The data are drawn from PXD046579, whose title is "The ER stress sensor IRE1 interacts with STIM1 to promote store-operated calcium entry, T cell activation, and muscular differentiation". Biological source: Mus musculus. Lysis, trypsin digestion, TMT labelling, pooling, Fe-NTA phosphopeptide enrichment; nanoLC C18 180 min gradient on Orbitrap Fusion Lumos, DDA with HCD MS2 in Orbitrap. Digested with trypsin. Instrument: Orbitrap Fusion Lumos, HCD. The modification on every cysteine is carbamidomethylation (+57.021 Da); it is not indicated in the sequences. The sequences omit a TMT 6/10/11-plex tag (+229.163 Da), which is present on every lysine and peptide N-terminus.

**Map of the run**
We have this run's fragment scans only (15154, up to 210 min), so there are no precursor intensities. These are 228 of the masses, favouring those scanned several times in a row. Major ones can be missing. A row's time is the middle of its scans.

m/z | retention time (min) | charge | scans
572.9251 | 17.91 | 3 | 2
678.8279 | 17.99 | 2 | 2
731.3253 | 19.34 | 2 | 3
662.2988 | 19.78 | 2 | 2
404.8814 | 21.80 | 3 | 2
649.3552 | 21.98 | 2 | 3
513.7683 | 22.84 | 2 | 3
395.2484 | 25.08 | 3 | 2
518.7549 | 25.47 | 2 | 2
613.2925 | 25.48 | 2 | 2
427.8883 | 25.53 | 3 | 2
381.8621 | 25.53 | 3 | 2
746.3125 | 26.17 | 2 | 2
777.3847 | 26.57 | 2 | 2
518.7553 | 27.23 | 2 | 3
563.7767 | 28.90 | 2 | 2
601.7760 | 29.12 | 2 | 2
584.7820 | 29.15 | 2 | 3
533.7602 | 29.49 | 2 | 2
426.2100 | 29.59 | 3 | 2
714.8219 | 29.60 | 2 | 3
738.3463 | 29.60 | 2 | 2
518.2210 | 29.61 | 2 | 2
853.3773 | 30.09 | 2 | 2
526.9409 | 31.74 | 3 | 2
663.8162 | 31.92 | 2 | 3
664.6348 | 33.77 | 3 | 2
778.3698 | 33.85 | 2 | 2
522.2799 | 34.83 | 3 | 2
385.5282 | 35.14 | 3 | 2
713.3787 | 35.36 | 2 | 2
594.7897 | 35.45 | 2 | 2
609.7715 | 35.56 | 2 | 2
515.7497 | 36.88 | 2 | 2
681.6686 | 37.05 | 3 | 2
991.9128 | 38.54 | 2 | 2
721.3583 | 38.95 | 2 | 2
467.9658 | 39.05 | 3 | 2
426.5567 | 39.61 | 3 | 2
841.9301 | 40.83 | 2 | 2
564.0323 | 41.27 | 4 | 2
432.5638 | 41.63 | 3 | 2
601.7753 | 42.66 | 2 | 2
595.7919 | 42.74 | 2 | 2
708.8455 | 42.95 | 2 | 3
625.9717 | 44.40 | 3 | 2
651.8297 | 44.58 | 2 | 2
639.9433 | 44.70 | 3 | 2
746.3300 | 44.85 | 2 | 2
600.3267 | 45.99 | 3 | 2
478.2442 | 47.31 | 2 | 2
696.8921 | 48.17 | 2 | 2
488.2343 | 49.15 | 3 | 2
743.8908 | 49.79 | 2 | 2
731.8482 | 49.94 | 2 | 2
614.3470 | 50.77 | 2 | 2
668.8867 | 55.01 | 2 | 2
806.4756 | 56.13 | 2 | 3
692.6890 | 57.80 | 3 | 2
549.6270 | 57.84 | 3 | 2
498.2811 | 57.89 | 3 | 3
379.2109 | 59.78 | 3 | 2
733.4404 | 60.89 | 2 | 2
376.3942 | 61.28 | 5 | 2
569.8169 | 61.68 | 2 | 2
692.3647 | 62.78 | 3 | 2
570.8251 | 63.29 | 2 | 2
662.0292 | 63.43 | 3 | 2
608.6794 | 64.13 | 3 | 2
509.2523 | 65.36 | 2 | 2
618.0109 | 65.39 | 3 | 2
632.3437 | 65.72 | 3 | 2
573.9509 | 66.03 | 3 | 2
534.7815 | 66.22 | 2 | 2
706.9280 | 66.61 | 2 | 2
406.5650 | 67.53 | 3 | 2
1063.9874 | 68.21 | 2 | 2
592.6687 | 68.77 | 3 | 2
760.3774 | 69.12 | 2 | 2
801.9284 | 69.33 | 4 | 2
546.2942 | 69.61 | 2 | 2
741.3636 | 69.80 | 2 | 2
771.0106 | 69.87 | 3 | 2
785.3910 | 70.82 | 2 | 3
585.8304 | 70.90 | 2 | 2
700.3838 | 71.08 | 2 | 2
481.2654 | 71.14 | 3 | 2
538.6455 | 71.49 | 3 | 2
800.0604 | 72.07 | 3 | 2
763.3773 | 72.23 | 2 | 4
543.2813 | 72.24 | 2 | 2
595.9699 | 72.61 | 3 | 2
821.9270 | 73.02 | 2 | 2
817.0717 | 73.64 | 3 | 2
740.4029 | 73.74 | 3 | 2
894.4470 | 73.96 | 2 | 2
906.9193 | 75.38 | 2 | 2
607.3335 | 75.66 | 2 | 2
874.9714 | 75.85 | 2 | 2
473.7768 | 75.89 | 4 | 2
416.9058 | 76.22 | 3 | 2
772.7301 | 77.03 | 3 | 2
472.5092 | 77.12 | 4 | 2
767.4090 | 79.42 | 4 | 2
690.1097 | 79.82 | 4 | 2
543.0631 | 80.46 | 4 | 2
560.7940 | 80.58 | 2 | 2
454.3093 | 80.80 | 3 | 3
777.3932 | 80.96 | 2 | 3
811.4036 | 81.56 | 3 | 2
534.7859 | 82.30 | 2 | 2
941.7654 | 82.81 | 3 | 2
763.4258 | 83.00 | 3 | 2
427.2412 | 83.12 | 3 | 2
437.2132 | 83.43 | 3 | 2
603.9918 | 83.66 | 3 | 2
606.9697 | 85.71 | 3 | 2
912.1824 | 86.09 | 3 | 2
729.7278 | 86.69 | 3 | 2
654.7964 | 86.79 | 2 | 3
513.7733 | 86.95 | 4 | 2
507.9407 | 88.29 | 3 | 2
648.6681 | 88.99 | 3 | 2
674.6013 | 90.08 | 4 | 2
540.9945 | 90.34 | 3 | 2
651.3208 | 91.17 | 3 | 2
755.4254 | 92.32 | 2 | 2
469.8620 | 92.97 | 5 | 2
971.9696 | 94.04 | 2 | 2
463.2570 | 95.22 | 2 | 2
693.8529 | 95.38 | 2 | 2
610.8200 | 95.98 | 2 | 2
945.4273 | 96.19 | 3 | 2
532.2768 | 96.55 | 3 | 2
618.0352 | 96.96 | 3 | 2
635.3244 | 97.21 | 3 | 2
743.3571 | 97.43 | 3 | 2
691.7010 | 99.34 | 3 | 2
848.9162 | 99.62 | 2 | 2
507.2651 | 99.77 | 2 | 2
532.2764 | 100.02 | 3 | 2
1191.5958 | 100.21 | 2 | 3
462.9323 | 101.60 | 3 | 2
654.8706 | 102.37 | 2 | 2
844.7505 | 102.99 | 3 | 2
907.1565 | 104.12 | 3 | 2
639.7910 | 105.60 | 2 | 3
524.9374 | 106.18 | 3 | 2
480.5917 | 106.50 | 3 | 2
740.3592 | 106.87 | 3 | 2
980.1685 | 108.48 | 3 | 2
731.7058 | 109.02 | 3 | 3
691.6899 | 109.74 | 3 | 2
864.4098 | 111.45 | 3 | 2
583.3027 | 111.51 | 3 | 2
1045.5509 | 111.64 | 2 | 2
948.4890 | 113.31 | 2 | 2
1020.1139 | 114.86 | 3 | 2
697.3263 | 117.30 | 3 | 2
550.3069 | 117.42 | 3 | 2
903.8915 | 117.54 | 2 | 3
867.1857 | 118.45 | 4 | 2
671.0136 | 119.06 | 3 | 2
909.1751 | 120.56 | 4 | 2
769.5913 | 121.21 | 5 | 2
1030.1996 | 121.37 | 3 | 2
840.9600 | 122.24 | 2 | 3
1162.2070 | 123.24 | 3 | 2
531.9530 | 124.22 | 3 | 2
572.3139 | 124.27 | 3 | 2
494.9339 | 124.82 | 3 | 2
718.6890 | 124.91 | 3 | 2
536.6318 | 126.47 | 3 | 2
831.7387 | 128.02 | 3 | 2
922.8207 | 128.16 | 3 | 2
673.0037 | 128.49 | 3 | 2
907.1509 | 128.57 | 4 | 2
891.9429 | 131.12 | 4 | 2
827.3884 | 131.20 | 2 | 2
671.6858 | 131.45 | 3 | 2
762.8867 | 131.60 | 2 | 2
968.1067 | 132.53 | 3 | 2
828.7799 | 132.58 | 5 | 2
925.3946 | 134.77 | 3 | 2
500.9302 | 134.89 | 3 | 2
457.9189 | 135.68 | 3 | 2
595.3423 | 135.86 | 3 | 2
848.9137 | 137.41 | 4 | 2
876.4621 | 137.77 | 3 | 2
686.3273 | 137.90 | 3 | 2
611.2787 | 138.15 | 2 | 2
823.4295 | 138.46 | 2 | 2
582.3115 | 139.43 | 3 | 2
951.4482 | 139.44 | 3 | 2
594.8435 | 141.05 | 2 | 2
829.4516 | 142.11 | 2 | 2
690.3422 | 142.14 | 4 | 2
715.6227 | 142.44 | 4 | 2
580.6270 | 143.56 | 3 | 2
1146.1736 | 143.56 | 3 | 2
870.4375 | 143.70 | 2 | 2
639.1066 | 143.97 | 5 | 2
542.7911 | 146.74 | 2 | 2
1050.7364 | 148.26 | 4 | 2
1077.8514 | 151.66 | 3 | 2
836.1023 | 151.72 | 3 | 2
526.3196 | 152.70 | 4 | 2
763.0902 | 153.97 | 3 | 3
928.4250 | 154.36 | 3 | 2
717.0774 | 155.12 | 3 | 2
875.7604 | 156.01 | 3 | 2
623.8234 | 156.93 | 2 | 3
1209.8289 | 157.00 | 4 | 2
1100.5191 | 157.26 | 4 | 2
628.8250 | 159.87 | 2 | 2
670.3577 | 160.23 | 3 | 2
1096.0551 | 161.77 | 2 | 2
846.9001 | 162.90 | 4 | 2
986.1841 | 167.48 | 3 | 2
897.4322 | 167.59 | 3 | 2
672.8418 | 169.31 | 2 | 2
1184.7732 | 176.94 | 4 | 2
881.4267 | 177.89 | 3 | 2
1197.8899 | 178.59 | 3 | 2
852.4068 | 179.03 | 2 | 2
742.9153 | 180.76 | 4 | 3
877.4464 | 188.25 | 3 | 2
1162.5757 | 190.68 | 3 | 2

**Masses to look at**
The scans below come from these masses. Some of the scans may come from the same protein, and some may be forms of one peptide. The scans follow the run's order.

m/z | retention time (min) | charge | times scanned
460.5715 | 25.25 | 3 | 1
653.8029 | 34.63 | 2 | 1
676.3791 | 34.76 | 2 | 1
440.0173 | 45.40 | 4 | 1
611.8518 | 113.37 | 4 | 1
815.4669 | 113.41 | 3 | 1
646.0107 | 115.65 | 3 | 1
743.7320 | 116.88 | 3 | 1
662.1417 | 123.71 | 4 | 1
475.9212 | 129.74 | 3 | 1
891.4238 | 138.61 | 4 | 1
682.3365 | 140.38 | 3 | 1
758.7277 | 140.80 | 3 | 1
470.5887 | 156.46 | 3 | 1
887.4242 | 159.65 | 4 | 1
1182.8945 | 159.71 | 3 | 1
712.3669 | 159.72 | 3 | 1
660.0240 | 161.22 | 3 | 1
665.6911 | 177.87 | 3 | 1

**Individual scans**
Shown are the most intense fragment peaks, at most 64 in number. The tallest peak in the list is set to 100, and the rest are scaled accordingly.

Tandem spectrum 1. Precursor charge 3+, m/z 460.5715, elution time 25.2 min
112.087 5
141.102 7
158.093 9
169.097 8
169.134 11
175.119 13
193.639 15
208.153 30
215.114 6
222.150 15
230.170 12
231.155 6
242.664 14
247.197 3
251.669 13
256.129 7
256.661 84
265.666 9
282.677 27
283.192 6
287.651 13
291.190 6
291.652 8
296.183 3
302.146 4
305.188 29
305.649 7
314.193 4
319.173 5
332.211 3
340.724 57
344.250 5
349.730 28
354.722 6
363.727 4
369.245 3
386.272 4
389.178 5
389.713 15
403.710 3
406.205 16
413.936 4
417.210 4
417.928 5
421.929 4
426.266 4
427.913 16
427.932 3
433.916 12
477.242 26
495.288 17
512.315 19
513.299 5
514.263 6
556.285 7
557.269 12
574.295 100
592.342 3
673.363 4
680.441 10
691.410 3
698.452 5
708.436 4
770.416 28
ID: RGS[Phospho]PVPASSGR
Match probability: 99%
Source protein: Ribosomal protein S6 kinase alpha-4 (Rps6ka4, Q9Z2B9)
Matched peaks:
112.087 5 imm R-NH3
141.102 7 internal PA-CO
158.093 9 y1-NH3
169.097 8 internal PA
169.134 11 n/a
175.119 13 y1
193.639 15 b1++
208.153 30 n/a
215.114 6 y2-NH3
222.150 15 b2++
230.170 12 intact tag
231.155 6 n/a
242.664 14 n/a
247.197 3 n/a
251.669 13 n/a
256.129 7 internal PAS
256.661 84 b3-H3PO4++
265.666 9 n/a
282.677 27 n/a
283.192 6 n/a
287.651 13 y6++
291.190 6 n/a
291.652 8 n/a
296.183 3 n/a
302.146 4 y3-NH3
305.188 29 b4-H3PO4++
305.649 7 b3++
314.193 4 n/a
319.173 5 y3
332.211 3 n/a
340.724 57 n/a
344.250 5 n/a
349.730 28 n/a
354.722 6 b5-H3PO4++
363.727 4 n/a
369.245 3 n/a
386.272 4 b1
389.178 5 y4-NH3
389.713 15 n/a
403.710 3 b5++
406.205 16 y4
413.936 4 n/a
417.210 4 n/a
417.928 5 n/a
421.929 4 n/a
426.266 4 b2-NH3
427.913 16 parent-H3PO4+++
427.932 3 n/a
433.916 12 n/a
477.242 26 y5
495.288 17 n/a
512.315 19 b3-H3PO4
513.299 5 n/a
514.263 6 n/a
556.285 7 y6-H2O
557.269 12 y6-NH3
574.295 100 y6
592.342 3 n/a
673.363 4 y7
680.441 10 n/a
691.410 3 n/a
698.452 5 n/a
708.436 4 b5-H3PO4
770.416 28 y8

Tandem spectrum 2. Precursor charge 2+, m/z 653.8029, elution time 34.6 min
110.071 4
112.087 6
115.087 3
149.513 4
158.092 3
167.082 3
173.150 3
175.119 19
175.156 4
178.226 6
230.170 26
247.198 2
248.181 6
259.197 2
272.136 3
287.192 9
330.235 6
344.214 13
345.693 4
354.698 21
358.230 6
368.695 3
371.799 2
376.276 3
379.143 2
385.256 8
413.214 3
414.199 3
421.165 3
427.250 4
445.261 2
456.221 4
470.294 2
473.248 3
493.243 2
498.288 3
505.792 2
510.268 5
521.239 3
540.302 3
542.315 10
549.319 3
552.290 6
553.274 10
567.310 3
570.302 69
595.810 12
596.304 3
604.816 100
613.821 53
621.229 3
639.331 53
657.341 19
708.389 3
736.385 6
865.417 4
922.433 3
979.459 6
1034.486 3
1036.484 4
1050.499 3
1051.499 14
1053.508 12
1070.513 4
ID: GGPES[Phospho]PPSNR
Match probability: 98%
Source protein: Rho GTPase-activating protein SYDE1 (Syde1, Q9DBZ9)
Matched peaks:
110.071 4 n/a
112.087 6 imm R-NH3
115.087 3 n/a
149.513 4 n/a
158.092 3 y1-NH3
167.082 3 n/a
173.150 3 n/a
175.119 19 y1
175.156 4 n/a
178.226 6 n/a
230.170 26 intact tag
247.198 2 n/a
248.181 6 n/a
259.197 2 a1
272.136 3 y2-NH3
287.192 9 b1
330.235 6 n/a
344.214 13 b2
345.693 4 n/a
354.698 21 n/a
358.230 6 n/a
368.695 3 n/a
371.799 2 n/a
376.276 3 n/a
379.143 2 n/a
385.256 8 n/a
413.214 3 n/a
414.199 3 n/a
421.165 3 n/a
427.250 4 n/a
445.261 2 n/a
456.221 4 y4-NH3
470.294 2 n/a
473.248 3 y4
493.243 2 n/a
498.288 3 n/a
505.792 2 n/a
510.268 5 n/a
521.239 3 n/a
540.302 3 n/a
542.315 10 n/a
549.319 3 n/a
552.290 6 n/a
553.274 10 y5-NH3
567.310 3 n/a
570.302 69 n/a
595.810 12 n/a
596.304 3 n/a
604.816 100 parent-H3PO4++
613.821 53 n/a
621.229 3 n/a
639.331 53 b5-H3PO4
657.341 19 n/a
708.389 3 n/a
736.385 6 b6-H3PO4
865.417 4 y8-H3PO4
922.433 3 y9-H3PO4
979.459 6 n/a
1034.486 3 n/a
1036.484 4 n/a
1050.499 3 n/a
1051.499 14 n/a
1053.508 12 n/a
1070.513 4 n/a

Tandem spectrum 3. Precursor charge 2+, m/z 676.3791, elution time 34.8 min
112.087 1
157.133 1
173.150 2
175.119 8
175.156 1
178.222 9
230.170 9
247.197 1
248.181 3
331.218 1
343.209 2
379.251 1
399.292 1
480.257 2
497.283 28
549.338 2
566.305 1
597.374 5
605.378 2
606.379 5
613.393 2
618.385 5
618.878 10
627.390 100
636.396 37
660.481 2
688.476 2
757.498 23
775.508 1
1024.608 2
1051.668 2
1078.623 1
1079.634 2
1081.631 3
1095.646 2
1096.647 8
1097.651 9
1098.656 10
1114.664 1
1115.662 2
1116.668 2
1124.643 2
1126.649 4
ID: TKS[Phospho]PGPAR
Match probability: 99%
Source protein: Rho GTPase-activating protein SYDE1 (Syde1, Q9DBZ9)
Matched peaks:
112.087 1 imm R-NH3
157.133 1 n/a
173.150 2 n/a
175.119 8 y1
175.156 1 n/a
178.222 9 n/a
230.170 9 intact tag
247.197 1 n/a
248.181 3 n/a
331.218 1 b1
343.209 2 y3
379.251 1 n/a
399.292 1 n/a
480.257 2 y5-NH3
497.283 28 y5
549.338 2 n/a
566.305 1 y6-H3PO4
597.374 5 n/a
605.378 2 n/a
606.379 5 n/a
613.393 2 n/a
618.385 5 n/a
618.878 10 n/a
627.390 100 parent-H3PO4++
636.396 37 n/a
660.481 2 a2
688.476 2 b2
757.498 23 b3-H3PO4
775.508 1 n/a
1024.608 2 n/a
1051.668 2 n/a
1078.623 1 n/a
1079.634 2 n/a
1081.631 3 n/a
1095.646 2 n/a
1096.647 8 n/a
1097.651 9 n/a
1098.656 10 n/a
1114.664 1 n/a
1115.662 2 n/a
1116.668 2 n/a
1124.643 2 n/a
1126.649 4 n/a

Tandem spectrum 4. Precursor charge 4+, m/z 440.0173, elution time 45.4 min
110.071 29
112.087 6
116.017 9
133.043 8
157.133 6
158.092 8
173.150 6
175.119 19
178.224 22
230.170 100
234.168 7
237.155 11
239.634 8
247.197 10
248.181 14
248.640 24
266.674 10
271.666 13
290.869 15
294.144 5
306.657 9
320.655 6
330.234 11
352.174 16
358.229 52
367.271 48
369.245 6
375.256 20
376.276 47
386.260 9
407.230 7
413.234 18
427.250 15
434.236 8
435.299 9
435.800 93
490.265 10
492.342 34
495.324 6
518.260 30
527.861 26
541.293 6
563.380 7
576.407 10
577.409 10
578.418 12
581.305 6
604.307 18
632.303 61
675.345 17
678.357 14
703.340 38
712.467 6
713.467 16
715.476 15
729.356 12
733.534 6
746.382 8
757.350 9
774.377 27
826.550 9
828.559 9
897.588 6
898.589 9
ID: QCNAAIHKK
Match probability: 99%
Source protein: Protein kinase C delta type (Prkcd, P28867) (or a close relative)
Matched peaks:
110.071 29 imm H
112.087 6 n/a
116.017 9 n/a
133.043 8 imm C(cam)
157.133 6 n/a
158.092 8 n/a
173.150 6 n/a
175.119 19 n/a
178.224 22 n/a
230.170 100 intact tag
234.168 7 n/a
237.155 11 n/a
239.634 8 n/a
247.197 10 n/a
248.181 14 n/a
248.640 24 n/a
266.674 10 n/a
271.666 13 n/a
290.869 15 y3+++
294.144 5 n/a
306.657 9 n/a
320.655 6 n/a
330.234 11 a1
352.174 16 n/a
358.229 52 b1
367.271 48 y2++
369.245 6 n/a
375.256 20 n/a
376.276 47 y1
386.260 9 n/a
407.230 7 n/a
413.234 18 n/a
427.250 15 n/a
434.236 8 n/a
435.299 9 n/a
435.800 93 y3++
490.265 10 a2
492.342 34 y4++
495.324 6 internal HK
518.260 30 b2
527.861 26 y5++
541.293 6 n/a
563.380 7 y6++
576.407 10 n/a
577.409 10 n/a
578.418 12 n/a
581.305 6 n/a
604.307 18 a3
632.303 61 b3
675.345 17 a4
678.357 14 n/a
703.340 38 b4
712.467 6 n/a
713.467 16 n/a
715.476 15 n/a
729.356 12 n/a
733.534 6 y2
746.382 8 a5
757.350 9 b5-NH3
774.377 27 b5
826.550 9 n/a
828.559 9 n/a
897.588 6 n/a
898.589 9 n/a

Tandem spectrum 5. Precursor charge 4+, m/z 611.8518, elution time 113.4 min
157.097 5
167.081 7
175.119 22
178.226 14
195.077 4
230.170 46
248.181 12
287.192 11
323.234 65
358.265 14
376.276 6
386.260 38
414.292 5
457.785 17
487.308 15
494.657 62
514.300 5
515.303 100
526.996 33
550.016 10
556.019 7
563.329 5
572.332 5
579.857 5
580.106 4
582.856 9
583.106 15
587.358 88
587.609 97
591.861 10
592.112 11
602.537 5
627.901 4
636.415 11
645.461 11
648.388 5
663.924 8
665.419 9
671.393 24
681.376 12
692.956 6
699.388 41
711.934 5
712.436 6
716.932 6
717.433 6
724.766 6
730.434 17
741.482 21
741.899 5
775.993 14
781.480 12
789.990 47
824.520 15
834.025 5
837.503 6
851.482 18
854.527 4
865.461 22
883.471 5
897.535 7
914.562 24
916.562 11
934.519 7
ID: GVEPSPS[Phospho]PIKPGDIKR
Match probability: 99%
Source protein: Ubiquitin recognition factor in ER-associated degradation protein 1 (Ufd1, P70362)
Matched peaks:
157.097 5 n/a
167.081 7 n/a
175.119 22 y1
178.226 14 n/a
195.077 4 n/a
230.170 46 intact tag
248.181 12 n/a
287.192 11 b1
323.234 65 y3++
358.265 14 a2
376.276 6 n/a
386.260 38 b2
414.292 5 n/a
457.785 17 y6++
487.308 15 a3
494.657 62 y9+++
514.300 5 n/a
515.303 100 b3
526.996 33 n/a
550.016 10 n/a
556.019 7 n/a
563.329 5 n/a
572.332 5 n/a
579.857 5 n/a
580.106 4 n/a
582.856 9 n/a
583.106 15 n/a
587.358 88 parent-H3PO4++++
587.609 97 parent-H3PO4++++ M+1
591.861 10 n/a
592.112 11 n/a
602.537 5 n/a
627.901 4 y7-NH3++
636.415 11 y7++
645.461 11 y3
648.388 5 n/a
663.924 8 n/a
665.419 9 n/a
671.393 24 a5
681.376 12 b5-H2O
692.956 6 y8++
699.388 41 b5
711.934 5 n/a
712.436 6 n/a
716.932 6 b10-H3PO4++
717.433 6 b10-H3PO4++ M+1
724.766 6 n/a
730.434 17 n/a
741.482 21 y9++
741.899 5 n/a
775.993 14 y10-H3PO4++
781.480 12 n/a
789.990 47 n/a
824.520 15 y11-H3PO4++
834.025 5 n/a
837.503 6 internal PIKPGD
851.482 18 b13-H3PO4++
854.527 4 n/a
865.461 22 b7-H3PO4
883.471 5 n/a
897.535 7 y6-NH3
914.562 24 y6
916.562 11 y13-H3PO4++
934.519 7 n/a

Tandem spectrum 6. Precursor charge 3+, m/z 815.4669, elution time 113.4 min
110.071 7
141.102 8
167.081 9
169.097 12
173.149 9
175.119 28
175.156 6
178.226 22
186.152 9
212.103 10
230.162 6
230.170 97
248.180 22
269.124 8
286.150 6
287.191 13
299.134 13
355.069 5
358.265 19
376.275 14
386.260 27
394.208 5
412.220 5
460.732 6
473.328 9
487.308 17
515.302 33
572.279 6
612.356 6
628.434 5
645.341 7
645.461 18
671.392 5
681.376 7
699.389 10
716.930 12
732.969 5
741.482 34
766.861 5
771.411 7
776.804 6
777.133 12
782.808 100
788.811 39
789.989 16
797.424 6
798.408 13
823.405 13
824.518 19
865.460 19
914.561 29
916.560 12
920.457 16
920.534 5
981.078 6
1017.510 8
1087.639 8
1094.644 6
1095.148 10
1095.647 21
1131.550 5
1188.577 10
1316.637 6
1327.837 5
Same neutral mass as scan 5, in a different charge state and at about the same time. Shared peaks include that scan's b1, b2, b3, b5, y1, y3, y6 and y9++.
ID: GVEPSPS[Phospho]PIKPGDIKR
Match probability: 99%
Source protein: Ubiquitin recognition factor in ER-associated degradation protein 1 (Ufd1, P70362)
Matched peaks:
110.071 7 n/a
141.102 8 n/a
167.081 9 n/a
169.097 12 n/a
173.149 9 n/a
175.119 28 y1
175.156 6 n/a
178.226 22 n/a
186.152 9 n/a
212.103 10 n/a
230.162 6 n/a
230.170 97 intact tag
248.180 22 n/a
269.124 8 n/a
286.150 6 n/a
287.191 13 b1
299.134 13 n/a
355.069 5 n/a
358.265 19 a2
376.275 14 n/a
386.260 27 b2
394.208 5 n/a
412.220 5 n/a
460.732 6 n/a
473.328 9 n/a
487.308 17 a3
515.302 33 b3
572.279 6 n/a
612.356 6 b4
628.434 5 y3-NH3
645.341 7 n/a
645.461 18 y3
671.392 5 a5
681.376 7 b5-H2O
699.389 10 b5
716.930 12 b10-H3PO4++
732.969 5 y9-NH3++
741.482 34 y9++
766.861 5 n/a
771.411 7 n/a
776.804 6 n/a
777.133 12 n/a
782.808 100 parent-H3PO4+++
788.811 39 n/a
789.989 16 n/a
797.424 6 n/a
798.408 13 n/a
823.405 13 n/a
824.518 19 y11-H3PO4++
865.460 19 b7-H3PO4
914.561 29 y6
916.560 12 y13-H3PO4++
920.457 16 n/a
920.534 5 n/a
981.078 6 y14-H3PO4++
1017.510 8 n/a
1087.639 8 n/a
1094.644 6 n/a
1095.148 10 n/a
1095.647 21 n/a
1131.550 5 n/a
1188.577 10 n/a
1316.637 6 n/a
1327.837 5 n/a

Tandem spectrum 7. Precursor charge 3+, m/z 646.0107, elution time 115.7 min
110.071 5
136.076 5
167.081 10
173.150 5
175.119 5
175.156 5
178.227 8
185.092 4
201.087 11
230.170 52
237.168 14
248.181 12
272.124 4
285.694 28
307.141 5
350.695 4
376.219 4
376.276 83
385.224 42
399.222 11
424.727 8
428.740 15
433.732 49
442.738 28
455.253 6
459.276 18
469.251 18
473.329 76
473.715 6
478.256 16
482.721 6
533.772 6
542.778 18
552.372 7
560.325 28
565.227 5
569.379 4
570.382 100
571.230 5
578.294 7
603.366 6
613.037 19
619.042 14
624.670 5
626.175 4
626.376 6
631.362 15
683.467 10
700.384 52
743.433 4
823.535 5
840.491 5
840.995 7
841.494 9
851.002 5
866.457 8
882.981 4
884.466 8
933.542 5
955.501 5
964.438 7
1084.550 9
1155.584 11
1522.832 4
ID: TGATAS[Phospho]PSAEALPPK
Match probability: 99%
Source protein: A-kinase anchor protein 1, mitochondrial (Akap1, O08715)
Matched peaks:
110.071 5 n/a
136.076 5 n/a
167.081 10 internal PS-H2O
173.150 5 n/a
175.119 5 n/a
175.156 5 n/a
178.227 8 n/a
185.092 4 internal PS
201.087 11 internal AE
230.170 52 intact tag
237.168 14 y2++
248.181 12 n/a
272.124 4 internal AEA
285.694 28 y3++
307.141 5 n/a
350.695 4 n/a
376.219 4 n/a
376.276 83 y1
385.224 42 n/a
399.222 11 n/a
424.727 8 n/a
428.740 15 n/a
433.732 49 n/a
442.738 28 n/a
455.253 6 n/a
459.276 18 b3
469.251 18 n/a
473.329 76 y2
473.715 6 n/a
478.256 16 n/a
482.721 6 n/a
533.772 6 n/a
542.778 18 n/a
552.372 7 y3-H2O
560.325 28 b4
565.227 5 n/a
569.379 4 n/a
570.382 100 y3
571.230 5 n/a
578.294 7 n/a
603.366 6 a5
613.037 19 n/a
619.042 14 n/a
624.670 5 n/a
626.175 4 n/a
626.376 6 n/a
631.362 15 b5
683.467 10 y4
700.384 52 b6-H3PO4
743.433 4 n/a
823.535 5 n/a
840.491 5 n/a
840.995 7 n/a
841.494 9 n/a
851.002 5 n/a
866.457 8 n/a
882.981 4 n/a
884.466 8 b8-H3PO4
933.542 5 n/a
955.501 5 b9-H3PO4
964.438 7 b8-H2O
1084.550 9 b10-H3PO4
1155.584 11 b11-H3PO4
1522.832 4 n/a

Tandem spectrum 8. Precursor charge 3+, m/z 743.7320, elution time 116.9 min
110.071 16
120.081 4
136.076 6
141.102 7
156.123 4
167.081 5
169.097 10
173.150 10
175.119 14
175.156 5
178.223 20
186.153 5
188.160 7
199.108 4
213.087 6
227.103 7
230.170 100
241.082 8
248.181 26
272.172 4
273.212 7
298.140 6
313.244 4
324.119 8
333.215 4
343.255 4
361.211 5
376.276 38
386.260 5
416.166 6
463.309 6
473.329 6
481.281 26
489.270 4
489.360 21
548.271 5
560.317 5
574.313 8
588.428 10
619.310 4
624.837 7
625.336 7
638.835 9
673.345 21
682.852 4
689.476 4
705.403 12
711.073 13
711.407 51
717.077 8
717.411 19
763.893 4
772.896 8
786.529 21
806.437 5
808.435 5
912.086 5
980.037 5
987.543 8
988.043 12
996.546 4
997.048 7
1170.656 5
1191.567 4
ID: MQKDGEES[Phospho]PTVLK
Match probability: 99%
Source protein: Organic cation/carnitine transporter 2 (Slc22a5, Q9Z0E8)
Matched peaks:
110.071 16 n/a
120.081 4 n/a
136.076 6 n/a
141.102 7 n/a
156.123 4 n/a
167.081 5 n/a
169.097 10 n/a
173.150 10 n/a
175.119 14 n/a
175.156 5 n/a
178.223 20 n/a
186.153 5 n/a
188.160 7 n/a
199.108 4 n/a
213.087 6 n/a
227.103 7 n/a
230.170 100 intact tag
241.082 8 n/a
248.181 26 n/a
272.172 4 n/a
273.212 7 n/a
298.140 6 n/a
313.244 4 n/a
324.119 8 n/a
333.215 4 a1
343.255 4 n/a
361.211 5 b1
376.276 38 y1
386.260 5 n/a
416.166 6 n/a
463.309 6 n/a
473.329 6 n/a
481.281 26 b4++
489.270 4 b2
489.360 21 y2
548.271 5 n/a
560.317 5 n/a
574.313 8 b6++
588.428 10 y3
619.310 4 n/a
624.837 7 n/a
625.336 7 n/a
638.835 9 b7++
673.345 21 b8-H3PO4++
682.852 4 n/a
689.476 4 y4
705.403 12 n/a
711.073 13 parent-H3PO4+++
711.407 51 n/a
717.077 8 n/a
717.411 19 n/a
763.893 4 n/a
772.896 8 n/a
786.529 21 y5
806.437 5 n/a
808.435 5 n/a
912.086 5 n/a
980.037 5 n/a
987.543 8 n/a
988.043 12 n/a
996.546 4 n/a
997.048 7 n/a
1170.656 5 y9-H3PO4
1191.567 4 n/a

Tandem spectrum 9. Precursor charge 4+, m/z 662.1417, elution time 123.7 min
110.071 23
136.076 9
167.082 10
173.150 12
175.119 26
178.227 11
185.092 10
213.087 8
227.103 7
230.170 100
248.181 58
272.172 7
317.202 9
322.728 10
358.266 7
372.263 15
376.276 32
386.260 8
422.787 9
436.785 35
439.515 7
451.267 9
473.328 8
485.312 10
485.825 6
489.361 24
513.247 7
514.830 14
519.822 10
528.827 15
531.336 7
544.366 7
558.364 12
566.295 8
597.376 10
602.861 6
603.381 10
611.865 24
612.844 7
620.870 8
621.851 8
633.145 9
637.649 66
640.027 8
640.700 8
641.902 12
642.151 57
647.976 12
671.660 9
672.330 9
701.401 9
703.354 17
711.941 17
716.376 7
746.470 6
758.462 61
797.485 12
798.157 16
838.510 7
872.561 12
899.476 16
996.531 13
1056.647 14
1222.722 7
ID: KGVEPSPS[Phospho]PIKPGDIK
Match probability: 99%
Source protein: Ubiquitin recognition factor in ER-associated degradation protein 1 (Ufd1, P70362)
Matched peaks:
110.071 23 n/a
136.076 9 n/a
167.082 10 n/a
173.150 12 n/a
175.119 26 n/a
178.227 11 n/a
185.092 10 n/a
213.087 8 n/a
227.103 7 n/a
230.170 100 intact tag
248.181 58 n/a
272.172 7 n/a
317.202 9 n/a
322.728 10 b2++
358.266 7 y1-H2O
372.263 15 b3++
376.276 32 y1
386.260 8 n/a
422.787 9 n/a
436.785 35 b4++
439.515 7 n/a
451.267 9 n/a
473.328 8 n/a
485.312 10 b5++
485.825 6 n/a
489.361 24 y2
513.247 7 n/a
514.830 14 n/a
519.822 10 b6-H2O++
528.827 15 b6++
531.336 7 n/a
544.366 7 n/a
558.364 12 y6++
566.295 8 n/a
597.376 10 n/a
602.861 6 n/a
603.381 10 n/a
611.865 24 b8-H3PO4++
612.844 7 n/a
620.870 8 n/a
621.851 8 n/a
633.145 9 n/a
637.649 66 parent-H3PO4++++
640.027 8 n/a
640.700 8 n/a
641.902 12 n/a
642.151 57 n/a
647.976 12 n/a
671.660 9 n/a
672.330 9 n/a
701.401 9 n/a
703.354 17 n/a
711.941 17 n/a
716.376 7 n/a
746.470 6 y10-H3PO4++
758.462 61 y5
797.485 12 n/a
798.157 16 n/a
838.510 7 y12-H3PO4++
872.561 12 b4
899.476 16 n/a
996.531 13 n/a
1056.647 14 b6
1222.722 7 b8-H3PO4

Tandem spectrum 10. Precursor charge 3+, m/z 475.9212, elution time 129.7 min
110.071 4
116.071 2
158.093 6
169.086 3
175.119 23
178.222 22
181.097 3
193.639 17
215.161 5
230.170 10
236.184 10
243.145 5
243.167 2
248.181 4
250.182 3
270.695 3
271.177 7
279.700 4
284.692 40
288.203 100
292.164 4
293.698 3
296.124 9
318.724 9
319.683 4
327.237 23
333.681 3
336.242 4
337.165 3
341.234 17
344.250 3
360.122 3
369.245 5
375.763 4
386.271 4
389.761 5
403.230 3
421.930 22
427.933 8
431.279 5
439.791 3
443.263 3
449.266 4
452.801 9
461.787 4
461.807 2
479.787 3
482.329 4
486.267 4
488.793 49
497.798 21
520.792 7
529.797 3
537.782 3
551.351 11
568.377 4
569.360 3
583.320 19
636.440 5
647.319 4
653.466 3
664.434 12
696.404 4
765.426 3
ID: RLS[Phospho]LPM[Oxidation]DIR
Match probability: 99%
Source protein: Cyclin-dependent kinase 18 (Cdk18, Q04899)
Matched peaks:
110.071 4 n/a
116.071 2 n/a
158.093 6 y1-NH3
169.086 3 n/a
175.119 23 y1
178.222 22 n/a
181.097 3 n/a
193.639 17 b1++
215.161 5 n/a
230.170 10 intact tag
236.184 10 n/a
243.145 5 n/a
243.167 2 n/a
248.181 4 n/a
250.182 3 b2++
270.695 3 n/a
271.177 7 y2-NH3
279.700 4 n/a
284.692 40 b3-H3PO4++
288.203 100 y2
292.164 4 n/a
293.698 3 n/a
296.124 9 n/a
318.724 9 n/a
319.683 4 n/a
327.237 23 n/a
333.681 3 b3++
336.242 4 n/a
337.165 3 n/a
341.234 17 b4-H3PO4++
344.250 3 n/a
360.122 3 internal PM[Oxidation]D
369.245 5 n/a
375.763 4 n/a
386.271 4 b1
389.761 5 b5-H3PO4++
403.230 3 y3
421.930 22 n/a
427.933 8 n/a
431.279 5 n/a
439.791 3 n/a
443.263 3 parent-H3PO4+++
449.266 4 n/a
452.801 9 n/a
461.787 4 n/a
461.807 2 n/a
479.787 3 n/a
482.329 4 b2-NH3
486.267 4 y4-CH4SO
488.793 49 n/a
497.798 21 n/a
520.792 7 b7-H3PO4++
529.797 3 n/a
537.782 3 n/a
551.351 11 n/a
568.377 4 b3-H3PO4
569.360 3 n/a
583.320 19 y5-CH4SO
636.440 5 n/a
647.319 4 y5
653.466 3 n/a
664.434 12 n/a
696.404 4 y6-CH4SO
765.426 3 n/a

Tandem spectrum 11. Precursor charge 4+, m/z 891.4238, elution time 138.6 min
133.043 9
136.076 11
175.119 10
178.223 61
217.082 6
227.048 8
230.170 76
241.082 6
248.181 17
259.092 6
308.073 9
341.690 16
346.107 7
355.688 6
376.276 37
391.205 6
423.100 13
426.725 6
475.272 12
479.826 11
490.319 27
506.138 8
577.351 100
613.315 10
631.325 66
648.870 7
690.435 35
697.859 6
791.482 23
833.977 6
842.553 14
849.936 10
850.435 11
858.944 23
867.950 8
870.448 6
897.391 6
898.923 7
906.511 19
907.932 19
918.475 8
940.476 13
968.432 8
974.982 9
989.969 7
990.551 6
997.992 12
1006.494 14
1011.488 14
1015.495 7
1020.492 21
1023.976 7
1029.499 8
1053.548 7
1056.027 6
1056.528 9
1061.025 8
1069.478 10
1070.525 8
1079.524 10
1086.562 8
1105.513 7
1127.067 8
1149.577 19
ID: GTSSS[Phospho]PAASKGTEDYCVICM[Oxidation]DTISNK
Match probability: 60%
Other possibilities: GTSS[Phospho]SPAASKGTEDYCVICM[Oxidation]DTISNK, probability 35%
Positional isomers that this scan does not fully resolve.
Source protein: E3 ubiquitin-protein ligase DTX3L (Dtx3l, Q3UIR3)
Matched peaks (first sequence):
133.043 9 imm C(cam)
136.076 11 imm Y
175.119 10 n/a
178.223 61 n/a
217.082 6 internal DT
227.048 8 n/a
230.170 76 intact tag
241.082 6 n/a
248.181 17 n/a
259.092 6 n/a
308.073 9 internal CM[Oxidation]
341.690 16 n/a
346.107 7 n/a
355.688 6 n/a
376.276 37 y1
391.205 6 n/a
423.100 13 internal CM[Oxidation]D
426.725 6 n/a
475.272 12 b3
479.826 11 n/a
490.319 27 y2
506.138 8 n/a
577.351 100 y3
613.315 10 n/a
631.325 66 b5-H3PO4
648.870 7 n/a
690.435 35 y4
697.859 6 b10-H2O++
791.482 23 y5
833.977 6 n/a
842.553 14 n/a
849.936 10 n/a
850.435 11 n/a
858.944 23 b14-H3PO4++
867.950 8 n/a
870.448 6 b8-H3PO4
897.391 6 b7
898.923 7 b14-H2O++
906.511 19 y6
907.932 19 b14++
918.475 8 n/a
940.476 13 b15-H3PO4++
968.432 8 b8
974.982 9 n/a
989.969 7 n/a
990.551 6 n/a
997.992 12 n/a
1006.494 14 n/a
1011.488 14 n/a
1015.495 7 n/a
1020.492 21 b16-H3PO4++
1023.976 7 n/a
1029.499 8 n/a
1053.548 7 y7
1056.027 6 n/a
1056.528 9 n/a
1061.025 8 n/a
1069.478 10 b16++
1070.525 8 n/a
1079.524 10 n/a
1086.562 8 n/a
1105.513 7 n/a
1127.067 8 n/a
1149.577 19 y8-CH4SO

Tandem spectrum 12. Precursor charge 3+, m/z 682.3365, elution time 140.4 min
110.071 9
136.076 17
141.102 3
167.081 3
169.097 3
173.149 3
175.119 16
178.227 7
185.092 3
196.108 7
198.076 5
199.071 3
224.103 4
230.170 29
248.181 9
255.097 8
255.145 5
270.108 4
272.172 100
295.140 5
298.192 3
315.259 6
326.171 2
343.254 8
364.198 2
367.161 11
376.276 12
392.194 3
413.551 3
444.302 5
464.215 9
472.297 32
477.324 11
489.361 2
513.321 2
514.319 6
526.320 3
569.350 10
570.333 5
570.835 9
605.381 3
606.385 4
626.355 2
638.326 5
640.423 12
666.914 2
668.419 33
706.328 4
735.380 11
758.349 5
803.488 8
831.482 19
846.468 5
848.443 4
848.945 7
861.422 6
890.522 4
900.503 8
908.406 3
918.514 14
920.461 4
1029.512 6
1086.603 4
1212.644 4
ID: LEPVYSPAGS[Phospho]PPPGDPR
Match probability: 99%
Source protein: Ribosomal protein S6 kinase alpha-4 (Rps6ka4, Q9Z2B9)
Matched peaks:
110.071 9 n/a
136.076 17 imm Y
141.102 3 internal PA-CO
167.081 3 internal SP-H2O
169.097 3 internal PA
173.149 3 n/a
175.119 16 y1
178.227 7 n/a
185.092 3 internal SP
196.108 7 n/a
198.076 5 n/a
199.071 3 n/a
224.103 4 n/a
230.170 29 intact tag
248.181 9 n/a
255.097 8 n/a
255.145 5 y2-NH3
270.108 4 internal PGD
272.172 100 y2
295.140 5 n/a
298.192 3 n/a
315.259 6 a1
326.171 2 internal EPV
343.254 8 b1
364.198 2 n/a
367.161 11 internal PPGD
376.276 12 n/a
392.194 3 n/a
413.551 3 n/a
444.302 5 a2
464.215 9 internal PPPGD
472.297 32 b2
477.324 11 n/a
489.361 2 n/a
513.321 2 n/a
514.319 6 n/a
526.320 3 n/a
569.350 10 b3
570.333 5 n/a
570.835 9 n/a
605.381 3 n/a
606.385 4 n/a
626.355 2 n/a
638.326 5 y6
640.423 12 a4
666.914 2 n/a
668.419 33 b4
706.328 4 n/a
735.380 11 y7
758.349 5 n/a
803.488 8 a5
831.482 19 b5
846.468 5 n/a
848.443 4 n/a
848.945 7 n/a
861.422 6 y9-H3PO4
890.522 4 a6
900.503 8 b6-H2O
908.406 3 n/a
918.514 14 b6
920.461 4 n/a
1029.512 6 y11-H3PO4
1086.603 4 b8
1212.644 4 b10-H3PO4

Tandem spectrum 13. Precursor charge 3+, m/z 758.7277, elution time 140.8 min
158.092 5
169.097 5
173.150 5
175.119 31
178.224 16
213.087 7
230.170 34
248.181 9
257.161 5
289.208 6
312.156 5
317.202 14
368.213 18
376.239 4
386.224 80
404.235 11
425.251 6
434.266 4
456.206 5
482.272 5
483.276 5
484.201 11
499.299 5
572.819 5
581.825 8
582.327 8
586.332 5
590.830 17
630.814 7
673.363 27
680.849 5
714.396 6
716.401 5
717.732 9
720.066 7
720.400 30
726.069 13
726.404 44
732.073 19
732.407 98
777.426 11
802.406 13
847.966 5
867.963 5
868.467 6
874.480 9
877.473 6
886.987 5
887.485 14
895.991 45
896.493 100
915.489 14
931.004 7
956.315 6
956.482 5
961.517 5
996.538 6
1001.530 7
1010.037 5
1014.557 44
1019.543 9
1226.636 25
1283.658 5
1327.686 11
ID: SS[Phospho]PPLRTPDVLESSGPAVR
Match probability: 95%
Source protein: Ribosomal protein S6 kinase alpha-4 (Rps6ka4, Q9Z2B9)
Matched peaks:
158.092 5 y1-NH3
169.097 5 internal PA
173.150 5 n/a
175.119 31 y1
178.224 16 n/a
213.087 7 internal PD
230.170 34 intact tag
248.181 9 n/a
257.161 5 y2-NH3
289.208 6 a1
312.156 5 internal PDV
317.202 14 b1
368.213 18 n/a
376.239 4 n/a
386.224 80 b2-H3PO4
404.235 11 n/a
425.251 6 y4-NH3
434.266 4 n/a
456.206 5 a2
482.272 5 y5-NH3
483.276 5 b3-H3PO4
484.201 11 b2
499.299 5 y5
572.819 5 n/a
581.825 8 b9-H3PO4++
582.327 8 b9-H3PO4++ M+1
586.332 5 y6
590.830 17 n/a
630.814 7 b9++
673.363 27 y7
680.849 5 n/a
714.396 6 n/a
716.401 5 n/a
717.732 9 n/a
720.066 7 n/a
720.400 30 n/a
726.069 13 parent-H3PO4+++
726.404 44 n/a
732.073 19 n/a
732.407 98 n/a
777.426 11 n/a
802.406 13 y8
847.966 5 n/a
867.963 5 b15-H3PO4++
868.467 6 b15-H3PO4++ M+1
874.480 9 n/a
877.473 6 n/a
886.987 5 y17-H2O++
887.485 14 y17-NH3++
895.991 45 y17++
896.493 100 n/a
915.489 14 y9
931.004 7 n/a
956.315 6 n/a
956.482 5 b16-H2O++
961.517 5 n/a
996.538 6 n/a
1001.530 7 n/a
1010.037 5 n/a
1014.557 44 y10
1019.543 9 n/a
1226.636 25 y12
1283.658 5 n/a
1327.686 11 y13

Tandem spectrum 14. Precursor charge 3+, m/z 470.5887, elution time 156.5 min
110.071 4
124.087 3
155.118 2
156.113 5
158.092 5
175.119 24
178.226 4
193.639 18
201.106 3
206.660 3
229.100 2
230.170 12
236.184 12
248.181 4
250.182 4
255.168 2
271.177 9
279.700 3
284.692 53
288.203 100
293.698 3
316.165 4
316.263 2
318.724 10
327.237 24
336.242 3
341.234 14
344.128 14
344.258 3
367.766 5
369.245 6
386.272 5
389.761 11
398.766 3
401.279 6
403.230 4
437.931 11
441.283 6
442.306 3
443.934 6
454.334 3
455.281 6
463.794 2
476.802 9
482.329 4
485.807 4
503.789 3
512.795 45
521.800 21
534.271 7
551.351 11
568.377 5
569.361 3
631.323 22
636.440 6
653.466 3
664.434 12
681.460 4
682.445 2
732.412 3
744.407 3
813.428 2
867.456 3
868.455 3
Relative to scan 10, this peptide measures about 16.00 Da lighter. Recurring here: scan 10's b1, b1++, b2++, y1, y2 and y3. Moved by the same mass: scan 10's y5 to 631.32.
ID: RLS[Phospho]LPMDIR
Match probability: 99%
Source protein: Cyclin-dependent kinase 18 (Cdk18, Q04899)
Matched peaks:
110.071 4 n/a
124.087 3 n/a
155.118 2 n/a
156.113 5 n/a
158.092 5 y1-NH3
175.119 24 y1
178.226 4 n/a
193.639 18 b1++
201.106 3 internal PM-CO
206.660 3 n/a
229.100 2 internal PM
230.170 12 intact tag
236.184 12 n/a
248.181 4 n/a
250.182 4 b2++
255.168 2 n/a
271.177 9 y2-NH3
279.700 3 n/a
284.692 53 b3-H3PO4++
288.203 100 y2
293.698 3 n/a
316.165 4 y5++
316.263 2 n/a
318.724 10 n/a
327.237 24 n/a
336.242 3 n/a
341.234 14 b4-H3PO4++
344.128 14 internal PMD
344.258 3 n/a
367.766 5 n/a
369.245 6 n/a
386.272 5 b1
389.761 11 b5-H3PO4++
398.766 3 n/a
401.279 6 n/a
403.230 4 y3
437.931 11 parent-H3PO4+++
441.283 6 n/a
442.306 3 n/a
443.934 6 n/a
454.334 3 n/a
455.281 6 b6-H3PO4++
463.794 2 n/a
476.802 9 n/a
482.329 4 b2-NH3
485.807 4 n/a
503.789 3 n/a
512.795 45 b7-H3PO4++
521.800 21 n/a
534.271 7 y4
551.351 11 n/a
568.377 5 b3-H3PO4
569.361 3 n/a
631.323 22 y5
636.440 6 n/a
653.466 3 n/a
664.434 12 n/a
681.460 4 b4-H3PO4
682.445 2 n/a
732.412 3 n/a
744.407 3 y6
813.428 2 y7-H3PO4
867.456 3 n/a
868.455 3 n/a

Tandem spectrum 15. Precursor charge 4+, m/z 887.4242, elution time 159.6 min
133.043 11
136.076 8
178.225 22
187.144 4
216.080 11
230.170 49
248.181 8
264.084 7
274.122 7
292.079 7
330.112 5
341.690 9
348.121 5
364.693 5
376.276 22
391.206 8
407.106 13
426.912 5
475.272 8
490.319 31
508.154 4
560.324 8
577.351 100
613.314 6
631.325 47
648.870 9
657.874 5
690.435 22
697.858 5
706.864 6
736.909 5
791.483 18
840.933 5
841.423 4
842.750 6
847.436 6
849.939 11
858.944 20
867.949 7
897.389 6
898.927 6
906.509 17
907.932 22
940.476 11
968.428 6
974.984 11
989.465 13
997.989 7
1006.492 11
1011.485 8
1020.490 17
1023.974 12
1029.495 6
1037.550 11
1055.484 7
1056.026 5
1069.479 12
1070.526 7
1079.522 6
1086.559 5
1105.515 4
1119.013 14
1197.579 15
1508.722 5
ID: GTSSS[Phospho]PAASKGTEDYCVICMDTISNK
Match probability: 55%
Other possibilities: GTSS[Phospho]SPAASKGTEDYCVICMDTISNK, probability 40%
Positional isomers that this scan does not fully resolve.
Source protein: E3 ubiquitin-protein ligase DTX3L (Dtx3l, Q3UIR3)
Matched peaks (first sequence):
133.043 11 imm C(cam)
136.076 8 imm Y
178.225 22 n/a
187.144 4 n/a
216.080 11 n/a
230.170 49 intact tag
248.181 8 n/a
264.084 7 internal CM-CO
274.122 7 internal IC
292.079 7 internal CM
330.112 5 internal MDT-H2O
341.690 9 n/a
348.121 5 internal MDT
364.693 5 n/a
376.276 22 y1
391.206 8 n/a
407.106 13 internal CMD
426.912 5 n/a
475.272 8 b3
490.319 31 y2
508.154 4 internal CMDT
560.324 8 y3-NH3
577.351 100 y3
613.314 6 n/a
631.325 47 b5-H3PO4
648.870 9 n/a
657.874 5 b10-H3PO4++
690.435 22 y4
697.858 5 b10-H2O++
706.864 6 b10++
736.909 5 b12-H3PO4++
791.483 18 y5
840.933 5 n/a
841.423 4 n/a
842.750 6 n/a
847.436 6 n/a
849.939 11 n/a
858.944 20 b14-H3PO4++
867.949 7 n/a
897.389 6 b7
898.927 6 b14-H2O++
906.509 17 y6
907.932 22 b14++
940.476 11 b15-H3PO4++
968.428 6 b8
974.984 11 n/a
989.465 13 b15++
997.989 7 n/a
1006.492 11 n/a
1011.485 8 n/a
1020.490 17 b16-H3PO4++
1023.974 12 n/a
1029.495 6 n/a
1037.550 11 y7
1055.484 7 n/a
1056.026 5 n/a
1069.479 12 b16++
1070.526 7 n/a
1079.522 6 n/a
1086.559 5 n/a
1105.515 4 n/a
1119.013 14 b17++
1197.579 15 y8
1508.722 5 n/a

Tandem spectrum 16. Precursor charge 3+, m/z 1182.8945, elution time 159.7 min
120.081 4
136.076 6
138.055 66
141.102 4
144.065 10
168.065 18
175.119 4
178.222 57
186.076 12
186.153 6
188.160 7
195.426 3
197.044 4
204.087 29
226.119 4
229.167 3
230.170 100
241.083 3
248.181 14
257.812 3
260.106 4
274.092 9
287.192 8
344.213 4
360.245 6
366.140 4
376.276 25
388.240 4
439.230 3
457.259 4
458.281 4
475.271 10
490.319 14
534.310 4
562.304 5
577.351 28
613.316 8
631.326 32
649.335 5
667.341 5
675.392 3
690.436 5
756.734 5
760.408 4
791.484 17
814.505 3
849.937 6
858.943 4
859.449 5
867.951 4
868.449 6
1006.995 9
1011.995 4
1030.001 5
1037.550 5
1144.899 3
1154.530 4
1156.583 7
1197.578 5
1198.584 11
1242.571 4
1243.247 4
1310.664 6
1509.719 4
ID: GTSSSPAASKGTEDY[Phospho]CVICMDTISNK
Match probability: 40%
Other possibilities: GTSSSPAAS[Phospho]KGTEDYCVICMDTISNK, probability 30%; GTSSSPAASKGT[Phospho]EDYCVICMDTISNK, probability 15%; GTSSS[Phospho]PAASKGTEDYCVICMDTISNK, probability 15%
Positional isomers that this scan does not fully resolve.
Source protein: E3 ubiquitin-protein ligase DTX3L (Dtx3l, Q3UIR3)
Matched peaks (first sequence):
120.081 4 n/a
136.076 6 imm Y
138.055 66 n/a
141.102 4 n/a
144.065 10 n/a
168.065 18 n/a
175.119 4 n/a
178.222 57 n/a
186.076 12 n/a
186.153 6 n/a
188.160 7 n/a
195.426 3 n/a
197.044 4 n/a
204.087 29 n/a
226.119 4 n/a
229.167 3 n/a
230.170 100 intact tag
241.083 3 n/a
248.181 14 n/a
257.812 3 n/a
260.106 4 n/a
274.092 9 n/a
287.192 8 b1
344.213 4 n/a
360.245 6 a2
366.140 4 n/a
376.276 25 y1
388.240 4 b2
439.230 3 n/a
457.259 4 b3-H2O
458.281 4 n/a
475.271 10 b3
490.319 14 y2
534.310 4 a4
562.304 5 b4
577.351 28 y3
613.316 8 n/a
631.326 32 b5-H2O
649.335 5 b5
667.341 5 n/a
675.392 3 n/a
690.436 5 y4
756.734 5 n/a
760.408 4 n/a
791.484 17 y5
814.505 3 n/a
849.937 6 n/a
858.943 4 b14-H2O++
859.449 5 b14-H2O++ M+1
867.951 4 b14++
868.449 6 b14++ M+1
1006.995 9 n/a
1011.995 4 n/a
1030.001 5 n/a
1037.550 5 y7
1144.899 3 n/a
1154.530 4 n/a
1156.583 7 n/a
1197.578 5 y8
1198.584 11 n/a
1242.571 4 n/a
1243.247 4 n/a
1310.664 6 y9
1509.719 4 n/a

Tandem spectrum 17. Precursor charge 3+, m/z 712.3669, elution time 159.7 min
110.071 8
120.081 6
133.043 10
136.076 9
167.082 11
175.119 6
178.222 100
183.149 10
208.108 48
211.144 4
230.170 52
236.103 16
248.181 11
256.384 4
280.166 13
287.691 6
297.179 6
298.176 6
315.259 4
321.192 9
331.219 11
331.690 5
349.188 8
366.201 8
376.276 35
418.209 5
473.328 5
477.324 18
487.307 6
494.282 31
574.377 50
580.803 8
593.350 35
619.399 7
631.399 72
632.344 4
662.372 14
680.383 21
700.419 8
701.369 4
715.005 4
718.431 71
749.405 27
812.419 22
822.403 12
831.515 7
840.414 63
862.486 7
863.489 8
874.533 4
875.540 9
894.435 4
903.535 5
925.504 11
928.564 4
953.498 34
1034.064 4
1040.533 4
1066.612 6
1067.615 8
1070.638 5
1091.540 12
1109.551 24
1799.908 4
ID: TYVSCLSS[Phospho]PLSGPTK
Match probability: 95%
Source protein: A-kinase anchor protein 1, mitochondrial (Akap1, O08715)
Matched peaks:
110.071 8 n/a
120.081 6 n/a
133.043 10 imm C(cam)
136.076 9 imm Y
167.082 11 n/a
175.119 6 n/a
178.222 100 n/a
183.149 10 internal PL-CO
208.108 48 n/a
211.144 4 internal PL
230.170 52 intact tag
236.103 16 n/a
248.181 11 n/a
256.384 4 n/a
280.166 13 internal PLS-H2O
287.691 6 y3++
297.179 6 n/a
298.176 6 internal PLS
315.259 4 n/a
321.192 9 n/a
331.219 11 b1
331.690 5 n/a
349.188 8 n/a
366.201 8 n/a
376.276 35 y1
418.209 5 n/a
473.328 5 n/a
477.324 18 y2
487.307 6 n/a
494.282 31 b2
574.377 50 y3
580.803 8 n/a
593.350 35 b3
619.399 7 n/a
631.399 72 y4
632.344 4 n/a
662.372 14 b4-H2O
680.383 21 b4
700.419 8 y5-H2O
701.369 4 n/a
715.005 4 n/a
718.431 71 y5
749.405 27 n/a
812.419 22 a5
822.403 12 b5-H2O
831.515 7 y6
840.414 63 b5
862.486 7 n/a
863.489 8 n/a
874.533 4 n/a
875.540 9 n/a
894.435 4 y14-NH3++
903.535 5 n/a
925.504 11 a6
928.564 4 y7
953.498 34 b6
1034.064 4 n/a
1040.533 4 b7
1066.612 6 n/a
1067.615 8 n/a
1070.638 5 n/a
1091.540 12 n/a
1109.551 24 b8-H3PO4
1799.908 4 n/a

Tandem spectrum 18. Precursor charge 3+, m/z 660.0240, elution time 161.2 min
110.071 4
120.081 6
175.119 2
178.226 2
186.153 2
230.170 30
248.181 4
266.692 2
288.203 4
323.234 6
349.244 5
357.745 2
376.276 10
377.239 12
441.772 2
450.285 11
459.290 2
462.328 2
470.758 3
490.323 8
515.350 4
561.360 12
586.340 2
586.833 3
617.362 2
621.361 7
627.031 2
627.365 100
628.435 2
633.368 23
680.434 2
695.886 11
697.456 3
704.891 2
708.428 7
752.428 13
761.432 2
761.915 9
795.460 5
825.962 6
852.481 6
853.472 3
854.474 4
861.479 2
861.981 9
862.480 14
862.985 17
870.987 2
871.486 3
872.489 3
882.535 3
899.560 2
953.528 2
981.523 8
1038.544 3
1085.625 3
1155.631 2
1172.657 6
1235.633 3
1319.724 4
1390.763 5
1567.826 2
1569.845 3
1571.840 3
ID: FIAFSGEGQS[Phospho]LRK
Match probability: 99%
Source protein: Ubiquitin recognition factor in ER-associated degradation protein 1 (Ufd1, P70362)
Matched peaks:
110.071 4 n/a
120.081 6 imm F
175.119 2 n/a
178.226 2 n/a
186.153 2 n/a
230.170 30 intact tag
248.181 4 n/a
266.692 2 y2++
288.203 4 n/a
323.234 6 y3++
349.244 5 a1
357.745 2 y4-H3PO4++
376.276 10 y1
377.239 12 b1
441.772 2 n/a
450.285 11 y6-H3PO4++
459.290 2 n/a
462.328 2 a2
470.758 3 y5++
490.323 8 b2
515.350 4 y2-NH3
561.360 12 b3
586.340 2 n/a
586.833 3 y9-H3PO4++
617.362 2 n/a
621.361 7 n/a
627.031 2 n/a
627.365 100 parent-H3PO4+++
628.435 2 y3-NH3
633.368 23 n/a
680.434 2 a4
695.886 11 y11-H3PO4++
697.456 3 n/a
704.891 2 n/a
708.428 7 b4
752.428 13 y12-H3PO4++
761.432 2 n/a
761.915 9 n/a
795.460 5 b5
825.962 6 n/a
852.481 6 b6
853.472 3 n/a
854.474 4 n/a
861.479 2 n/a
861.981 9 n/a
862.480 14 n/a
862.985 17 n/a
870.987 2 n/a
871.486 3 n/a
872.489 3 n/a
882.535 3 n/a
899.560 2 y6-H3PO4
953.528 2 a7
981.523 8 b7
1038.544 3 b8
1085.625 3 y8-H3PO4
1155.631 2 n/a
1172.657 6 y9-H3PO4
1235.633 3 b10-H3PO4
1319.724 4 y10-H3PO4
1390.763 5 y11-H3PO4
1567.826 2 n/a
1569.845 3 n/a
1571.840 3 n/a

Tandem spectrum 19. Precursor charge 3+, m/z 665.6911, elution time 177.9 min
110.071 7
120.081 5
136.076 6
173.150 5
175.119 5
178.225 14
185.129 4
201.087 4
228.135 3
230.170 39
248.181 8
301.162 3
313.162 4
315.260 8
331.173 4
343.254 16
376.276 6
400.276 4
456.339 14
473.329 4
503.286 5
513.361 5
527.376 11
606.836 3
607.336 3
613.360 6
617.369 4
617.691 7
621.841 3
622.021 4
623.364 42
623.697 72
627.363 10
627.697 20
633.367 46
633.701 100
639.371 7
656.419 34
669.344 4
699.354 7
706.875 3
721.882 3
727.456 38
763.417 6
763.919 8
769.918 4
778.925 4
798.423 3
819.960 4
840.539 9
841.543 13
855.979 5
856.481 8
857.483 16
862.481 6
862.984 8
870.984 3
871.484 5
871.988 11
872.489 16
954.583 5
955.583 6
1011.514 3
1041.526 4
ID: LLAEALNQVTQRS[Phospho]SR
Match probability: 50%
Other possibilities: LLAEALNQVTQRSS[Phospho]R, probability 40%; LLAEALNQVT[Phospho]QRSSR, probability 10%
Positional isomers that this scan does not fully resolve.
Source protein: Protein kinase C delta type (Prkcd, P28867)
Matched peaks (first sequence):
110.071 7 n/a
120.081 5 n/a
136.076 6 n/a
173.150 5 n/a
175.119 5 y1
178.225 14 n/a
185.129 4 n/a
201.087 4 n/a
228.135 3 n/a
230.170 39 intact tag
248.181 8 n/a
301.162 3 n/a
313.162 4 n/a
315.260 8 a1
331.173 4 y3-H3PO4
343.254 16 b1
376.276 6 n/a
400.276 4 n/a
456.339 14 b2
473.329 4 n/a
503.286 5 n/a
513.361 5 n/a
527.376 11 b3
606.836 3 n/a
607.336 3 n/a
613.360 6 n/a
617.369 4 n/a
617.691 7 n/a
621.841 3 n/a
622.021 4 n/a
623.364 42 n/a
623.697 72 n/a
627.363 10 n/a
627.697 20 n/a
633.367 46 n/a
633.701 100 n/a
639.371 7 n/a
656.419 34 b4
669.344 4 n/a
699.354 7 n/a
706.875 3 n/a
721.882 3 n/a
727.456 38 b5
763.417 6 n/a
763.919 8 n/a
769.918 4 n/a
778.925 4 n/a
798.423 3 n/a
819.960 4 n/a
840.539 9 b6
841.543 13 n/a
855.979 5 n/a
856.481 8 n/a
857.483 16 n/a
862.481 6 n/a
862.984 8 n/a
870.984 3 n/a
871.484 5 n/a
871.988 11 n/a
872.489 16 n/a
954.583 5 b7
955.583 6 b7 M+1
1011.514 3 n/a
1041.526 4 n/a

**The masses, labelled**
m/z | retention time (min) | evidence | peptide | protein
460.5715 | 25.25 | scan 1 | RGS[Phospho]PVPASSGR | Rps6ka4
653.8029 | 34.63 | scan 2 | GGPES[Phospho]PPSNR | Syde1
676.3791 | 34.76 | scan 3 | TKS[Phospho]PGPAR | Syde1
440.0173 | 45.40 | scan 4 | QCNAAIHKK | Prkcd (or a close relative)
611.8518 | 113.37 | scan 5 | GVEPSPS[Phospho]PIKPGDIKR | Ufd1
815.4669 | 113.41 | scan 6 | GVEPSPS[Phospho]PIKPGDIKR | Ufd1
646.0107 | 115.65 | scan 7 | TGATAS[Phospho]PSAEALPPK | Akap1
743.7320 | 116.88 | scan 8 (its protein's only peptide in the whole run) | MQKDGEES[Phospho]PTVLK | Slc22a5 (rests on one peptide)
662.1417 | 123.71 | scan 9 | KGVEPSPS[Phospho]PIKPGDIK | Ufd1
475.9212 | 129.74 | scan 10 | RLS[Phospho]LPM[Oxidation]DIR | Cdk18
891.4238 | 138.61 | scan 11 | GTSSS[Phospho]PAASKGTEDYCVICM[Oxidation]DTISNK (site uncertain) | Dtx3l
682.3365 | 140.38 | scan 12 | LEPVYSPAGS[Phospho]PPPGDPR | Rps6ka4
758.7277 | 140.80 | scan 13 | SS[Phospho]PPLRTPDVLESSGPAVR | Rps6ka4
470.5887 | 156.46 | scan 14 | RLS[Phospho]LPMDIR | Cdk18
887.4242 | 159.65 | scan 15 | GTSSS[Phospho]PAASKGTEDYCVICMDTISNK (site uncertain) | Dtx3l
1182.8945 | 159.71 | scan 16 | GTSSSPAASKGTEDY[Phospho]CVICMDTISNK (site uncertain) | Dtx3l
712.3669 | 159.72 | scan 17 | TYVSCLSS[Phospho]PLSGPTK | Akap1
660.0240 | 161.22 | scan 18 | FIAFSGEGQS[Phospho]LRK | Ufd1
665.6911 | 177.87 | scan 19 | LLAEALNQVTQRS[Phospho]SR (site uncertain) | Prkcd

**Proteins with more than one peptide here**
- Scans 1, 12 and 13: 3 peptides of Ribosomal protein S6 kinase alpha-4 (Rps6ka4, Q9Z2B9). These scans cover residues 338-354, 681-699 and 743-753 of its 773 residues.
- Scans 2 and 3: 2 peptides of Rho GTPase-activating protein SYDE1 (Syde1, Q9DBZ9). These scans cover residues 157-164 and 643-652 of its 737 residues.
- Scans 4 and 19: 2 peptides of Protein kinase C delta type (Prkcd, P28867). These scans cover residues 191-199 and 286-300 of its 674 residues. 1 of the peptides could also come from a close relative.
- Scans 5, 6, 9 and 18: 3 peptides of Ubiquitin recognition factor in ER-associated degradation protein 1 (Ufd1, P70362). These scans cover residues 240-256 and 290-302 of its 307 residues.
- Scans 7 and 17: 2 peptides of A-kinase anchor protein 1, mitochondrial (Akap1, O08715). These scans cover residues 373-402 of its 857 residues.